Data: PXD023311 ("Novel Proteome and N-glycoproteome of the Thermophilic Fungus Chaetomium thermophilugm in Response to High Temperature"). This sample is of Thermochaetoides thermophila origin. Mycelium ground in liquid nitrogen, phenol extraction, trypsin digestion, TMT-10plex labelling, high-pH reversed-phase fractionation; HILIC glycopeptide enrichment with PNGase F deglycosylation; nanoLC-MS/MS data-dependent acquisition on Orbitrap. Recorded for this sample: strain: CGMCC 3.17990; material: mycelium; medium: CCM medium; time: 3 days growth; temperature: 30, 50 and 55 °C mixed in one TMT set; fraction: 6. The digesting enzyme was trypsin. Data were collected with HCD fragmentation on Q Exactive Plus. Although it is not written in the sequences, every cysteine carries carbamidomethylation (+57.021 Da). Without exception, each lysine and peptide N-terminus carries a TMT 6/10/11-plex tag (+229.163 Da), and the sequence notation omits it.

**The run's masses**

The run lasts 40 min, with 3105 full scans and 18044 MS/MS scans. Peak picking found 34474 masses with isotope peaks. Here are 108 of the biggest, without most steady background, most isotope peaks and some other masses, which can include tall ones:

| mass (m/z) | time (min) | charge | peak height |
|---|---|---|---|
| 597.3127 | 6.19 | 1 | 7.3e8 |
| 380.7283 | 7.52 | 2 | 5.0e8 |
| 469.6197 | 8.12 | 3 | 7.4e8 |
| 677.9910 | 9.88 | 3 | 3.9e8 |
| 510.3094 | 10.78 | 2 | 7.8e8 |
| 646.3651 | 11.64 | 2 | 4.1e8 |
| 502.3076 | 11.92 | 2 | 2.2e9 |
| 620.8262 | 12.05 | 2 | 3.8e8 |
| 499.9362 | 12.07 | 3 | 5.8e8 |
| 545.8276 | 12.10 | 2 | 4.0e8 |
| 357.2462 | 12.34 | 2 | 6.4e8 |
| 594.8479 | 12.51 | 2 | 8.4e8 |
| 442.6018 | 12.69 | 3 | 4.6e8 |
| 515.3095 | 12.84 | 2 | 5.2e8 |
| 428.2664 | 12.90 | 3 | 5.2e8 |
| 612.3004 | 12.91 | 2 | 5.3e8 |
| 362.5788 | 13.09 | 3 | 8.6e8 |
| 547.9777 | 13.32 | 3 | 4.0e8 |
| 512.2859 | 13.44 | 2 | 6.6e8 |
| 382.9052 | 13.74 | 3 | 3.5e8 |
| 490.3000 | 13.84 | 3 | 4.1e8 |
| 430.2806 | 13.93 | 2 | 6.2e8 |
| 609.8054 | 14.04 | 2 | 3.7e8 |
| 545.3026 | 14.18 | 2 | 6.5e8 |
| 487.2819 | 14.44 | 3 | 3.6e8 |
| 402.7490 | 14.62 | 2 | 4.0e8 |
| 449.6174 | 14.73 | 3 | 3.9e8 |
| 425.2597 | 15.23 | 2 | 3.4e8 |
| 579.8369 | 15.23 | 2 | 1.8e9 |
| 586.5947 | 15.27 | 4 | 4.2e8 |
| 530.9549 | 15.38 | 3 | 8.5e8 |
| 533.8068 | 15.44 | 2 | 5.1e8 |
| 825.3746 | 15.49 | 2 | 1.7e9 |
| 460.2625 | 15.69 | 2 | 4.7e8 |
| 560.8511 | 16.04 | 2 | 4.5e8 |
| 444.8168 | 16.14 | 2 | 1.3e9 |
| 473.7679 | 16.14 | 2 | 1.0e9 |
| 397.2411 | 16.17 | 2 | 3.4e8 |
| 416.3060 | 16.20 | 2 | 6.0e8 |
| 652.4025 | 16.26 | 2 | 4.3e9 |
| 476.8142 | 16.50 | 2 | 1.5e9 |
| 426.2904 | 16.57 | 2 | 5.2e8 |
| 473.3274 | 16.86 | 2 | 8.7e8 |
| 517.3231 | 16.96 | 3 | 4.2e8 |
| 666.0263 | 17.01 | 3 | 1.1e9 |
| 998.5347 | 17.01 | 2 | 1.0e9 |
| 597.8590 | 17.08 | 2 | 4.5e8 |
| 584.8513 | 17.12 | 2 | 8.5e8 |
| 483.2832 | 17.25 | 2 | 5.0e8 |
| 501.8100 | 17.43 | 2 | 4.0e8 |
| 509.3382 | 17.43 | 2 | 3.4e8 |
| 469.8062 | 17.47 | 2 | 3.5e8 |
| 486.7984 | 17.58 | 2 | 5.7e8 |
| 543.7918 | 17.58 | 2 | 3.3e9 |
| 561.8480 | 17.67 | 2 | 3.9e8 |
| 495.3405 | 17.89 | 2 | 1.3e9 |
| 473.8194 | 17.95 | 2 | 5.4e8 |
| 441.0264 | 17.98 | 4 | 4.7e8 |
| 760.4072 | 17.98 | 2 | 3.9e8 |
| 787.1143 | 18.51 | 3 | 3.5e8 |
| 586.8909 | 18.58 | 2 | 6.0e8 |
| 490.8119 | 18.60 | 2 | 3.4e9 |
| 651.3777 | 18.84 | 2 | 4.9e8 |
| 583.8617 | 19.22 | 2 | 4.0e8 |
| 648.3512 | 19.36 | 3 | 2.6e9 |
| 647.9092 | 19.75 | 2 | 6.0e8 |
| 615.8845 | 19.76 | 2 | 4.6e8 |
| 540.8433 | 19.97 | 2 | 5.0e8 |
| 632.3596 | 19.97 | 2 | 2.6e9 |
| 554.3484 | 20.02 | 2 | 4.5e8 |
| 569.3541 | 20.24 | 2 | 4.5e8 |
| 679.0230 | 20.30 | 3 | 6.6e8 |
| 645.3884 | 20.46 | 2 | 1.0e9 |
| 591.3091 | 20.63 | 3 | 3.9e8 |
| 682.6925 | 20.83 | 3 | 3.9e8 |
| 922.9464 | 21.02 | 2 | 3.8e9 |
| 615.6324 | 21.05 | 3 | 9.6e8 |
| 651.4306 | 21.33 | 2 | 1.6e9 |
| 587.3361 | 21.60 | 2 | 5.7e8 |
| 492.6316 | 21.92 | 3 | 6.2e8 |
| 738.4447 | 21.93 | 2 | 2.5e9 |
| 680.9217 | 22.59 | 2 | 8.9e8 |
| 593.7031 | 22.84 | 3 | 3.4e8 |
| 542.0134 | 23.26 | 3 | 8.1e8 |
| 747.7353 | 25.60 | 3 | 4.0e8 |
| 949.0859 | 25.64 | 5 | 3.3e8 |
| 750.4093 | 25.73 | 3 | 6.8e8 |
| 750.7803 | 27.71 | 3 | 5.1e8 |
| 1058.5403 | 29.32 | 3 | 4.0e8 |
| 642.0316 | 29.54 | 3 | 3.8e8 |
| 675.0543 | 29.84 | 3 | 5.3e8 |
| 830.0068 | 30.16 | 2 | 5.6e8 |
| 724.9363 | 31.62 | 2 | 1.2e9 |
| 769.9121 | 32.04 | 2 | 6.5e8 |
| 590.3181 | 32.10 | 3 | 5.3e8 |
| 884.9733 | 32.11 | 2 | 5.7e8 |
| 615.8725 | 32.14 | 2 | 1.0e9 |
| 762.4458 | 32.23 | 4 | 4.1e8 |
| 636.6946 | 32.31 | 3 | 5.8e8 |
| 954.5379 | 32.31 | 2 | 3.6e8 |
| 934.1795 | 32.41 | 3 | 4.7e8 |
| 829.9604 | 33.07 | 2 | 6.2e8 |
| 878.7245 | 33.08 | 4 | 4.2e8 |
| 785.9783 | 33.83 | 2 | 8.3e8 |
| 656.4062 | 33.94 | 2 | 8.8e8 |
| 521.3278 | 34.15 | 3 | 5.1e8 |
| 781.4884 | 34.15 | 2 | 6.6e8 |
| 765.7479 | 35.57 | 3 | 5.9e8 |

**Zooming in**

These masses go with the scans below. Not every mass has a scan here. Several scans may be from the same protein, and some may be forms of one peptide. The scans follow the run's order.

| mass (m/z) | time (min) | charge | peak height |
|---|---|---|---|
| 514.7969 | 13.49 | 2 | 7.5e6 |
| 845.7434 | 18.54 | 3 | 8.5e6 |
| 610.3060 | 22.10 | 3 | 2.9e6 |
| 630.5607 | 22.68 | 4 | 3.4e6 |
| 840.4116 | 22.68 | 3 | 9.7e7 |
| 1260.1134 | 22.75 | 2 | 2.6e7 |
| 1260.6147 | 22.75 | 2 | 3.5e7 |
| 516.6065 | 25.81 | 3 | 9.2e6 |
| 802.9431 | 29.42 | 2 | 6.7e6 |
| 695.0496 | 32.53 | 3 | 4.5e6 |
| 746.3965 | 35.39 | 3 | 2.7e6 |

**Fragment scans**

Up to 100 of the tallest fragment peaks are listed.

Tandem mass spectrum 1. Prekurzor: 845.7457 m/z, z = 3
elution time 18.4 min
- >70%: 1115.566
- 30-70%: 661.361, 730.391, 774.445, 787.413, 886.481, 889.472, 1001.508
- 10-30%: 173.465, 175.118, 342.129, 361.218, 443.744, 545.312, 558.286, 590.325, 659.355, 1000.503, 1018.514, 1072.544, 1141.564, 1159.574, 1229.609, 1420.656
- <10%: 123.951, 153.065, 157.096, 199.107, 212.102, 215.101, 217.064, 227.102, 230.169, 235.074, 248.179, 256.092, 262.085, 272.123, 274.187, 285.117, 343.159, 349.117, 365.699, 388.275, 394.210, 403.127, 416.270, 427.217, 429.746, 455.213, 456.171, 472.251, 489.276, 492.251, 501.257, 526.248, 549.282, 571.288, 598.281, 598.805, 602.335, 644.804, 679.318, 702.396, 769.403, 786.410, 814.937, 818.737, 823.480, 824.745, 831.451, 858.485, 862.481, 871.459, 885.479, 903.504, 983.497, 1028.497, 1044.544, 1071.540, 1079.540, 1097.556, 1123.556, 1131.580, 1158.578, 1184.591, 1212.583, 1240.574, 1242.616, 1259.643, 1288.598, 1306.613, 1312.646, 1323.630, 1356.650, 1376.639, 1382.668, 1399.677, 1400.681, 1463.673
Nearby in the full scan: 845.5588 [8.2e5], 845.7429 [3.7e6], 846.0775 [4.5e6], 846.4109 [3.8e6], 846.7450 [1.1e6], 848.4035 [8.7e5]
Best match: SVEGGAGVDASM[Oxidation]NPEDLATQSVR - 99%
Source protein: Septin-type G domain-containing protein (CTHT_0011000, G0S0R8, Chaetomium thermophilum)
Interpreted peaks:
157.096	GV internal
175.118	y1
199.107	PE-CO internal
212.102	NP internal
215.101	VD internal
217.064	SM[Oxidation]-H2O internal
227.102	PE internal
230.169	tag ion
235.074	SM[Oxidation] internal
262.085	M[Oxidation]N internal
272.123	GVD internal
274.187	y2
342.129	PED internal
343.159	VEGG internal
349.117	SM[Oxidation]N internal
361.218	y3
388.275	a2
416.270	b2
455.213	PEDL internal
456.171	NPED internal
472.251	y4-NH3
489.276	y4
526.248	PEDLA internal
545.312	b3
549.282	y10-H2O++
558.286	y10++
590.325	y5
602.335	b4
659.355	b5
661.361	y6
702.396	a6
730.391	b6
769.403	b7-H2O
774.445	y7
787.413	b7
858.485	a8
871.459	y8-H2O
886.481	b8
889.472	y8
983.497	b9-H2O
1000.503	y9-H2O
1001.508	b9
1018.514	y9
1044.544	a10
1072.544	b10
1097.556	y10-H2O
1115.566	y10
1131.580	a11
1141.564	b11-H2O
1159.574	b11
1212.583	y11-NH3
1229.609	y11
1242.616	b12-CH4SO
1288.598	b12-H2O
1306.613	b12
1312.646	y12-CH4SO
1356.650	b13-CH4SO
1376.639	y12
1399.677	y13-CH4SO
1400.681	y13-CH4SO iso1
1420.656	b13
1463.673	y13

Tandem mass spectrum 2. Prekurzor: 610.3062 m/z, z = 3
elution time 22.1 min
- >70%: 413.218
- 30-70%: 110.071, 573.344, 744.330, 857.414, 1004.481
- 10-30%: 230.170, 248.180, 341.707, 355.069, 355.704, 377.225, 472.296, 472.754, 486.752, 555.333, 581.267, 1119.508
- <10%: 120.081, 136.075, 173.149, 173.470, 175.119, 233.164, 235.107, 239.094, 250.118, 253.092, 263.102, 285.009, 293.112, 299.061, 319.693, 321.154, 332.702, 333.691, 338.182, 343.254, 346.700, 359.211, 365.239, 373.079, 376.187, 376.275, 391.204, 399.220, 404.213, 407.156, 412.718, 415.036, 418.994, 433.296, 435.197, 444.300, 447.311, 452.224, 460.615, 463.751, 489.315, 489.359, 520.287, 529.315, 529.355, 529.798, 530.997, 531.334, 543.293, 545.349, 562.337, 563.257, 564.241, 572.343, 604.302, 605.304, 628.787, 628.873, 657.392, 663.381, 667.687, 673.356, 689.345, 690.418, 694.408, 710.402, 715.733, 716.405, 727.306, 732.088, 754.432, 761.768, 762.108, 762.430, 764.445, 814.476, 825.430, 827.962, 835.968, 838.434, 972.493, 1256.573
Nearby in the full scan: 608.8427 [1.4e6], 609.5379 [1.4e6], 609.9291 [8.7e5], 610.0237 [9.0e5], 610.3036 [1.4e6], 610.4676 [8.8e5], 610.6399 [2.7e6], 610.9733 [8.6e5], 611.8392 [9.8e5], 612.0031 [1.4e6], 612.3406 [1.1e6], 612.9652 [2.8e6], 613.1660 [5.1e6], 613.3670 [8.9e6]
Best match: EITHDFLYENYR - 99%
Source protein: Septin-type G domain-containing protein (CTHT_0011000, G0S0R8, Chaetomium thermophilum)
Interpreted peaks:
110.071	Imm-H
120.081	Imm-F
136.075	Imm-Y
175.119	y1
230.170	tag ion
235.107	DF-CO internal
253.092	HD internal
263.102	DF internal
293.112	YE internal
321.154	y2-NH3
338.182	y2
346.700	b4-H2O++
355.704	b4++
359.211	b1
376.187	DFL internal
404.213	b5-H2O++
407.156	YEN internal
413.218	b5++
435.197	y3-NH3
444.300	a2
452.224	y3
472.296	b2
486.752	b6++
543.293	b7++
545.349	a3
555.333	b3-H2O
563.257	y4-H2O
564.241	y4-NH3
573.344	b3
581.267	y4
604.302	precursor-H2O+++
628.787	y9++
689.345	b9++
710.402	b4
727.306	y5-NH3
744.330	y5
825.430	b5
857.414	y6
972.493	b6
1004.481	y7
1119.508	y8
1256.573	y9

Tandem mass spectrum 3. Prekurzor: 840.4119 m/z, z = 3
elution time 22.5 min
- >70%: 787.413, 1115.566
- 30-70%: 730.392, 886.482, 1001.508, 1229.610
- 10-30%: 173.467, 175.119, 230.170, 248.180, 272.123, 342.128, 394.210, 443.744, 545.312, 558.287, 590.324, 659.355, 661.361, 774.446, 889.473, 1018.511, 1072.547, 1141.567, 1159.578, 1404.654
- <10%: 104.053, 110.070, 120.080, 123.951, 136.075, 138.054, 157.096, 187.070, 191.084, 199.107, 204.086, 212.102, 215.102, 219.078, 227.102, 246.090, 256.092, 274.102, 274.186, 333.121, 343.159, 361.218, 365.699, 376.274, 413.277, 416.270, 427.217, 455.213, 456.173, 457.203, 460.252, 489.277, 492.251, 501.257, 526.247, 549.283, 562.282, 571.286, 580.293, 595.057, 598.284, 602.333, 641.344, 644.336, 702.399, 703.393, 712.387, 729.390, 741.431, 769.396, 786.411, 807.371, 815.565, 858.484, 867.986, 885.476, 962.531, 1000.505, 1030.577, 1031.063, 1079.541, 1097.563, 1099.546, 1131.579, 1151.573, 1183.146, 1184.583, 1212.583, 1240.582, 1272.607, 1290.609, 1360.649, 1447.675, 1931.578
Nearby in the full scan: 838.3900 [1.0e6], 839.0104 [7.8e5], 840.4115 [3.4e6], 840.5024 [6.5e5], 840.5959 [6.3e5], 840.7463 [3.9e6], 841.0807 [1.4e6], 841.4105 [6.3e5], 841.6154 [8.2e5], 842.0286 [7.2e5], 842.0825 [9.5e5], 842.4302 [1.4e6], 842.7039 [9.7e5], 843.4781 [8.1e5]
Relative to scan 1, the neutral mass is about 16.00 Da lighter. Shared peaks include that scan's y5, y6, y7, y8, y9, y10, y10++ and y11. Moved by the same mass: that scan's b12 to 1290.609, b13 to 1404.654, y12 to 1360.649, y13 to 1447.675.
Best match: SVEGGAGVDASMNPEDLATQSVR - 99%
Source protein: Septin-type G domain-containing protein (CTHT_0011000, G0S0R8, Chaetomium thermophilum)
Interpreted peaks:
104.053	Imm-M
157.096	GV internal
175.119	y1
187.070	EG internal
191.084	SM-CO internal
199.107	PE-CO internal
212.102	NP internal
215.102	VD internal
219.078	SM internal
227.102	PE internal
230.170	tag ion
246.090	MN internal
256.092	DAS-H2O internal
272.123	GVD internal
274.102	DAS internal
274.186	y2
333.121	SMN internal
342.128	PED internal
343.159	VEGG internal
361.218	y3
416.270	b2
455.213	PEDL internal
456.173	NPED internal
489.277	y4
526.247	PEDLA internal
545.312	b3
549.283	y10-H2O++
558.287	y10++
590.324	y5
602.333	b4
641.344	b5-H2O
644.336	y6-NH3
659.355	b5
661.361	y6
702.399	a6
712.387	b6-H2O
730.392	b6
769.396	b7-H2O
774.446	y7
787.413	b7
858.484	a8
886.482	b8
889.473	y8
1000.505	y9-H2O
1001.508	b9
1018.511	y9
1072.547	b10
1097.563	y10-H2O
1115.566	y10
1131.579	a11
1141.567	b11-H2O
1159.578	b11
1212.583	y11-NH3
1229.610	y11
1272.607	b12-H2O
1290.609	b12
1360.649	y12
1404.654	b13
1447.675	y13

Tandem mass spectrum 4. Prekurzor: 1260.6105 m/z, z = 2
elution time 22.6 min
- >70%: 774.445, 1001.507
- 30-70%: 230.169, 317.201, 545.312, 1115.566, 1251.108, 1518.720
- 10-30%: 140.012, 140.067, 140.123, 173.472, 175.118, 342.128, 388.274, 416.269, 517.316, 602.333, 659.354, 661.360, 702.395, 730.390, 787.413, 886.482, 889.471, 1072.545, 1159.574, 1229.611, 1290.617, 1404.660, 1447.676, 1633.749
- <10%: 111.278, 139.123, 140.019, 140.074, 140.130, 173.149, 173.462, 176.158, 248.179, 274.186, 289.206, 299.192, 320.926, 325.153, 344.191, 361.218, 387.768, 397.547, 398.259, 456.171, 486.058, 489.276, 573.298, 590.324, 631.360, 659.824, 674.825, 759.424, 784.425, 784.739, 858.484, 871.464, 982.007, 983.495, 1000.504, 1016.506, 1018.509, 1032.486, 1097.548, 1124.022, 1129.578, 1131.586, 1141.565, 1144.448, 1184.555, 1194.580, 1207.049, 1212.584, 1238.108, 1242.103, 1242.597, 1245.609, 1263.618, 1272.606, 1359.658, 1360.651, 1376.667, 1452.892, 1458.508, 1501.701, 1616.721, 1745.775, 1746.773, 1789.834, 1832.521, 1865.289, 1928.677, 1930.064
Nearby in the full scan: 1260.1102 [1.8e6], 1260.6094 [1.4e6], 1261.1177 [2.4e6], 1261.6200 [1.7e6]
Best match: SVEGGAGVDASMNPEDLATQSVR with an M+1 precursor - 99%
Source protein: Septin-type G domain-containing protein (CTHT_0011000, G0S0R8, Chaetomium thermophilum)
Interpreted peaks:
175.118	y1
230.169	tag ion
274.186	y2
289.206	a1
317.201	b1
342.128	PED internal
344.191	y3-NH3
361.218	y3
388.274	a2
398.259	b2-H2O
416.269	b2
456.171	NPED internal
489.276	y4
517.316	a3
545.312	b3
573.298	y5-NH3
590.324	y5
602.333	b4
631.360	a5
659.354	b5
661.360	y6
702.395	a6
730.390	b6
774.445	y7
787.413	b7
858.484	a8
871.464	y8-H2O
886.482	b8
889.471	y8
983.495	b9-H2O
1000.504	y9-H2O
1001.507	b9
1018.509	y9
1072.545	b10
1097.548	y10-H2O
1115.566	y10
1131.586	a11
1141.565	b11-H2O
1159.574	b11
1212.584	y11-NH3
1229.611	y11
1251.108	precursor-H2O++
1272.606	b12-H2O
1290.617	b12
1360.651	y12
1376.667	a13
1404.660	b13
1447.676	y13
1501.701	b14
1518.720	y14
1616.721	y15-NH3
1633.749	y15
1745.775	b16
1746.773	b16 iso1
1789.834	y17

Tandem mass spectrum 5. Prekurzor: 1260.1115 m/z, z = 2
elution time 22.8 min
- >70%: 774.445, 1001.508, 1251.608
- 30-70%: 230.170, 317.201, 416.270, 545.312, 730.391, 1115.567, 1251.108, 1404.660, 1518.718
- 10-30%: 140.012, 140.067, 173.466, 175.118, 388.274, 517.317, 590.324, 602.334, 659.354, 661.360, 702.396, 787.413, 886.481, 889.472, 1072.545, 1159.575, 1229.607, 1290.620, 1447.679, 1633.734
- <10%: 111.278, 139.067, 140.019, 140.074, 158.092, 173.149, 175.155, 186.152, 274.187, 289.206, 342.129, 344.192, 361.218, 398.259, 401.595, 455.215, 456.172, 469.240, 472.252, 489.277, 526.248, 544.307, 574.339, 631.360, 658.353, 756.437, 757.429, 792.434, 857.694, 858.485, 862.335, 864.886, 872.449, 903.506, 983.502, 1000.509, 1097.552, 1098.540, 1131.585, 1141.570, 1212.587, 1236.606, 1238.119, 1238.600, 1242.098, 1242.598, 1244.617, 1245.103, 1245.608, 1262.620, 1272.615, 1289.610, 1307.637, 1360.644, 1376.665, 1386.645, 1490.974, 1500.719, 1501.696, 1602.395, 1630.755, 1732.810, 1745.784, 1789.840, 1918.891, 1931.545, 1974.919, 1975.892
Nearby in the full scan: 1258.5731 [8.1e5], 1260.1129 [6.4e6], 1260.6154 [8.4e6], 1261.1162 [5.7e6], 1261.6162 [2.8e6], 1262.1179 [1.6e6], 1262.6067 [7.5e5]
The same neutral mass as scan 3, in a different charge state and at about the same time. The peaks in common include that scan's y5, y6, y7, y8, y10, y11, y12 and y13.
Best match: SVEGGAGVDASMNPEDLATQSVR - 99%
Source protein: Septin-type G domain-containing protein (CTHT_0011000, G0S0R8, Chaetomium thermophilum)
Interpreted peaks:
158.092	y1-NH3
175.118	y1
230.170	tag ion
274.187	y2
289.206	a1
317.201	b1
342.129	PED internal
344.192	y3-NH3
361.218	y3
388.274	a2
398.259	b2-H2O
416.270	b2
455.215	PEDL internal
456.172	NPED internal
472.252	y4-NH3
489.277	y4
517.317	a3
526.248	PEDLA internal
545.312	b3
574.339	a4
590.324	y5
602.334	b4
631.360	a5
659.354	b5
661.360	y6
702.396	a6
730.391	b6
756.437	y7-H2O
774.445	y7
787.413	b7
858.485	a8
872.449	y8-NH3
886.481	b8
889.472	y8
983.502	b9-H2O
1000.509	y9-H2O
1001.508	b9
1072.545	b10
1097.552	y10-H2O
1098.540	y10-NH3
1115.567	y10
1131.585	a11
1141.570	b11-H2O
1159.575	b11
1212.587	y11-NH3
1229.607	y11
1251.108	precursor-H2O++
1251.608	precursor-NH3++
1262.620	a12
1272.615	b12-H2O
1290.620	b12
1360.644	y12
1376.665	a13
1386.645	b13-H2O
1404.660	b13
1447.679	y13
1500.719	y14-H2O
1518.718	y14
1630.755	b15
1633.734	y15
1732.810	y16
1745.784	b16
1789.840	y17
1974.919	y20

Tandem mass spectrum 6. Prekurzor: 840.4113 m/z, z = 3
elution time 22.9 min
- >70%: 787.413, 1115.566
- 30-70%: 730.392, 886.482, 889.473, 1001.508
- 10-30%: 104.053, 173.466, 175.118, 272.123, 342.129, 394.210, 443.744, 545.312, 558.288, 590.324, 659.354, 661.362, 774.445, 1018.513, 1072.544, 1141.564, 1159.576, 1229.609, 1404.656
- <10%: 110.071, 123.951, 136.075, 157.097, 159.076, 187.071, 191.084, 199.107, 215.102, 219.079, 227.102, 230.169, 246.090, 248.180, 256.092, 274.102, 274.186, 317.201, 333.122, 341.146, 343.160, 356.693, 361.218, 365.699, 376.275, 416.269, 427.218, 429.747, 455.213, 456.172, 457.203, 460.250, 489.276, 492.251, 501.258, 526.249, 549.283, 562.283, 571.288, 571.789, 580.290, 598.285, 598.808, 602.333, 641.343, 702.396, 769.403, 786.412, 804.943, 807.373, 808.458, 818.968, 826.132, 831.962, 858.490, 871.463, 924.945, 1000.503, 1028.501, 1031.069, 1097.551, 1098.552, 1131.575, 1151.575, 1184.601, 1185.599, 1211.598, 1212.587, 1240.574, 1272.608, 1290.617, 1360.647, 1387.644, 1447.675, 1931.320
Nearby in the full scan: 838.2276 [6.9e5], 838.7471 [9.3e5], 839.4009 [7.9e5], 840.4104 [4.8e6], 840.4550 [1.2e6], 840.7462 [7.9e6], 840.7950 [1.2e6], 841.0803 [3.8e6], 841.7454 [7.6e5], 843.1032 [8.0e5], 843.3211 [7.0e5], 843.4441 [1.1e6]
Same precursor as scan 3 and at about the same time. The peaks in common include scan 3's y7, y8, y9, y10, y10++, y11, y12 and y13.
Best match: SVEGGAGVDASMNPEDLATQSVR - 99%
Source protein: Septin-type G domain-containing protein (CTHT_0011000, G0S0R8, Chaetomium thermophilum)
Interpreted peaks:
104.053	Imm-M
157.097	GV internal
159.076	AS internal
175.118	y1
187.071	EG internal
191.084	SM-CO internal
199.107	PE-CO internal
215.102	VD internal
219.079	SM internal
227.102	PE internal
230.169	tag ion
246.090	MN internal
256.092	DAS-H2O internal
272.123	GVD internal
274.102	DAS internal
274.186	y2
317.201	b1
333.122	SMN internal
341.146	NPE internal
342.129	PED internal
343.160	VEGG internal
361.218	y3
416.269	b2
455.213	PEDL internal
456.172	NPED internal
489.276	y4
526.249	PEDLA internal
545.312	b3
549.283	y10-H2O++
558.288	y10++
590.324	y5
602.333	b4
641.343	b5-H2O
659.354	b5
661.362	y6
702.396	a6
730.392	b6
769.403	b7-H2O
774.445	y7
787.413	b7
858.490	a8
871.463	y8-H2O
886.482	b8
889.473	y8
1000.503	y9-H2O
1001.508	b9
1018.513	y9
1072.544	b10
1097.551	y10-H2O
1115.566	y10
1131.575	a11
1141.564	b11-H2O
1159.576	b11
1211.598	y11-H2O
1212.587	y11-NH3
1229.609	y11
1272.608	b12-H2O
1290.617	b12
1360.647	y12
1387.644	b13-NH3
1404.656	b13
1447.675	y13

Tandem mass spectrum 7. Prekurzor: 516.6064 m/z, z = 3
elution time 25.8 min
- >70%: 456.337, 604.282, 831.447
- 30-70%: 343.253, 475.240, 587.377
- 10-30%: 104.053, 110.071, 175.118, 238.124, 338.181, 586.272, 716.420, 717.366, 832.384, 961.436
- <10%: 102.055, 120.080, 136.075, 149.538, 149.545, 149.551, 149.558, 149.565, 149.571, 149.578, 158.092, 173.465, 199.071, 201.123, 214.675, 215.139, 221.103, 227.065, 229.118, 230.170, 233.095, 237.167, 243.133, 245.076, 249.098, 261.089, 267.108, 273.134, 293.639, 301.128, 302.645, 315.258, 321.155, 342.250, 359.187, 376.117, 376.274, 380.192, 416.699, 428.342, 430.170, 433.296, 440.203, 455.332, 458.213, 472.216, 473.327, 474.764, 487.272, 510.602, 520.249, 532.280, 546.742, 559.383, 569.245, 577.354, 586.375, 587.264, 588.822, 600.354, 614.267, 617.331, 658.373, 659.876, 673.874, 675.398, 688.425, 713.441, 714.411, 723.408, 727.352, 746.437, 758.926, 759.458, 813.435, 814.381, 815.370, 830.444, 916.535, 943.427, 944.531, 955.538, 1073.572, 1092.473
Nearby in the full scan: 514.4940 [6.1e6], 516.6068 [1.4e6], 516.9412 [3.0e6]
Best match: LIMEDIEHYR - 99%
Source protein: Septin-type G domain-containing protein (CTHT_0011000, G0S0R8, Chaetomium thermophilum)
Interpreted peaks:
102.055	Imm-E
104.053	Imm-M
110.071	Imm-H
136.075	Imm-Y
158.092	y1-NH3
175.118	y1
201.123	DI-CO internal
215.139	IE-CO internal
227.065	ED-H2O internal
229.118	DI internal
230.170	tag ion
233.095	ME-CO internal
238.124	y3++
243.133	IE internal
245.076	ED internal
249.098	EH-H2O internal
261.089	ME internal
267.108	EH internal
273.134	HY-CO internal
293.639	y4-H2O++
301.128	HY internal
302.645	y4++
315.258	a1
321.155	y2-NH3
338.181	y2
343.253	b1
359.187	y5++
376.117	MED internal
380.192	IEH internal
416.699	y6++
428.342	a2
430.170	EHY internal
456.337	b2
458.213	y3-NH3
472.216	y7-H2O++
475.240	y3
510.602	precursor-H2O+++
546.742	y8++
559.383	a3
586.272	y4-H2O
587.377	b3
604.282	y4
688.425	a4
716.420	b4
717.366	y5
813.435	b5-H2O
814.381	y6-H2O
815.370	y6-NH3
831.447	b5
916.535	a6
943.427	y7-H2O
944.531	b6
961.436	y7
1073.572	b7
1092.473	y8

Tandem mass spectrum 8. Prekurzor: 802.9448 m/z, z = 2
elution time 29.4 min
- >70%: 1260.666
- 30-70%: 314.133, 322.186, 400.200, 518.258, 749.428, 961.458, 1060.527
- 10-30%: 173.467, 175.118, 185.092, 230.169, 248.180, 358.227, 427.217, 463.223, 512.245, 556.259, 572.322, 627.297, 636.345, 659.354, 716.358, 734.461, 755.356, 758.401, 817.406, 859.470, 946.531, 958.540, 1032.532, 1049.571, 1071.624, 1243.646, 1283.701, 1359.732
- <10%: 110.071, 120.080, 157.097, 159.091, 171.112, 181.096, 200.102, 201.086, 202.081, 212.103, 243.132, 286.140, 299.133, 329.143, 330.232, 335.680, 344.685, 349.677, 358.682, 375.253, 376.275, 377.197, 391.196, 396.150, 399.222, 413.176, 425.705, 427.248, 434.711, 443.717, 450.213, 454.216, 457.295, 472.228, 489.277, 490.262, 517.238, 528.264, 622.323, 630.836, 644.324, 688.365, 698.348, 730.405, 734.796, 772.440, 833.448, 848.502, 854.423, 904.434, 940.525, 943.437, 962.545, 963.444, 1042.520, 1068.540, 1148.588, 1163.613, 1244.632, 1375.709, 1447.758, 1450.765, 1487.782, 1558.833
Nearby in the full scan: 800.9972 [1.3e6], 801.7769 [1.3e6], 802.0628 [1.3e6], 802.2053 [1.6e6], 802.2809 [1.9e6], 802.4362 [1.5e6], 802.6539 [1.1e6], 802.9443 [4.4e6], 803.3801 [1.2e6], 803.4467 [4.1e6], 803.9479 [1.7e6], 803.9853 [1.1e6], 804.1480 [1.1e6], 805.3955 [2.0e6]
Best match: GAVSDLSVLPDFR - 98%
Source protein: THIF-type NAD/FAD binding fold domain-containing protein (CTHT_0014830, G0S1U3, Chaetomium thermophilum)
Interpreted peaks:
120.080	Imm-F
175.118	y1
230.169	tag ion
322.186	y2
330.232	a2
358.227	b2
457.295	b3
517.238	y4-NH3
659.354	b5
772.440	b6
833.448	y7
859.470	b7
940.525	b8-H2O
946.531	y8
958.540	b8
1071.624	b9
1148.588	y10
1283.701	b11

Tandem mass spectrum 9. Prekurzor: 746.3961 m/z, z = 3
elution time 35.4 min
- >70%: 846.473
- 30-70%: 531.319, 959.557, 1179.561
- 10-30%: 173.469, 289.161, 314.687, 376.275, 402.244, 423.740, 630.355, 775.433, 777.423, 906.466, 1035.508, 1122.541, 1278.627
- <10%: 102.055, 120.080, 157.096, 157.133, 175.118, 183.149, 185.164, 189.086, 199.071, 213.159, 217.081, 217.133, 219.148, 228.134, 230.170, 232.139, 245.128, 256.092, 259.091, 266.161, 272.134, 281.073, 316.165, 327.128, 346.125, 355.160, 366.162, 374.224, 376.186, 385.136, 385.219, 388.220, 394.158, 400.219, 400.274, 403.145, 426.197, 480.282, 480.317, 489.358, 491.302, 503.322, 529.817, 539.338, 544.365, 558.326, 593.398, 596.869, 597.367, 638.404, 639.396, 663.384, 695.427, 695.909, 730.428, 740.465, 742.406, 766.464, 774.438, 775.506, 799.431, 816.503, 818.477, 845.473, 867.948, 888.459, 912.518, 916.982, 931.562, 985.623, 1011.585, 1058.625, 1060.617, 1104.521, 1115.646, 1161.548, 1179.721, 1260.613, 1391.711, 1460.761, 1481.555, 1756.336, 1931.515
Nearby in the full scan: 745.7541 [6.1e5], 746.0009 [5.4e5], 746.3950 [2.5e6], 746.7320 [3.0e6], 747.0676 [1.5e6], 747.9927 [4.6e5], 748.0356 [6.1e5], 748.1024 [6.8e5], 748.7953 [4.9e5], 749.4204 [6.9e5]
Best match: GLMPFAIVGSEEFVEIGGR - 99%
Source protein: Septin-type G domain-containing protein (CTHT_0011000, G0S0R8, Chaetomium thermophilum)
Interpreted peaks:
102.055	Imm-E
120.080	Imm-F
157.096	VG internal
175.118	y1
185.164	IV-CO internal
189.086	SE-CO internal
199.071	SE-H2O internal
213.159	IV internal
217.081	SE internal
217.133	PF-CO internal
228.134	IGG internal
230.170	tag ion
232.139	y2
245.128	PF internal
259.091	EE internal
272.134	y3-NH3
289.161	y3
316.165	PFA internal
346.125	SEE internal
376.186	EFV internal
385.219	y4-NH3
400.274	b2
402.244	y4
403.145	GSEE internal
503.322	a3
531.319	b3
630.355	y6
775.433	b5
777.423	y7
818.477	a6
846.473	b6
888.459	y8-H2O
906.466	y8
931.562	a7
959.557	b7
1035.508	y9
1058.625	b8
1104.521	y10-H2O
1115.646	b9
1122.541	y10
1161.548	y11-H2O
1179.561	y11
1260.613	y12-H2O
1278.627	y12
1391.711	y13
1460.761	b12

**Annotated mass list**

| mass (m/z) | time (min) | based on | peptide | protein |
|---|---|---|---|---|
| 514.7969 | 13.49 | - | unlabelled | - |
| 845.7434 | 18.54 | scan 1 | SVEGGAGVDASM[Oxidation]NPEDLATQSVR | Septin-type G domain-containing protein (G0S0R8) |
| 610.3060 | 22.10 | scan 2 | EITHDFLYENYR | Septin-type G domain-containing protein (G0S0R8) |
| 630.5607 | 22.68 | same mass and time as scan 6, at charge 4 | SVEGGAGVDASMNPEDLATQSVR | Septin-type G domain-containing protein (G0S0R8) |
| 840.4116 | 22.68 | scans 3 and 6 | SVEGGAGVDASMNPEDLATQSVR | Septin-type G domain-containing protein (G0S0R8) |
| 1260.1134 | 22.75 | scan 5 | SVEGGAGVDASMNPEDLATQSVR | Septin-type G domain-containing protein (G0S0R8) |
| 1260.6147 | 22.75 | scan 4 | SVEGGAGVDASMNPEDLATQSVR with an M+1 precursor | Septin-type G domain-containing protein (G0S0R8) |
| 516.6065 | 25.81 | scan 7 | LIMEDIEHYR | Septin-type G domain-containing protein (G0S0R8) |
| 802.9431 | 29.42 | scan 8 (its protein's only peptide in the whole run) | GAVSDLSVLPDFR | THIF-type NAD/FAD binding fold domain-containing protein (G0S1U3) (rests on one peptide) |
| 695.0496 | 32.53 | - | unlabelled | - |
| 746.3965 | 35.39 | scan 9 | GLMPFAIVGSEEFVEIGGR | Septin-type G domain-containing protein (G0S0R8) |

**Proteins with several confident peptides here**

- Scans 1, 2, 3, 4, 5, 6, 7 and 9: 4 peptides of Septin-type G domain-containing protein (CTHT_0011000, G0S0R8, Chaetomium thermophilum). These scans cover residues 184-193, 219-237, 276-287 and 294-316 of its 397 residues.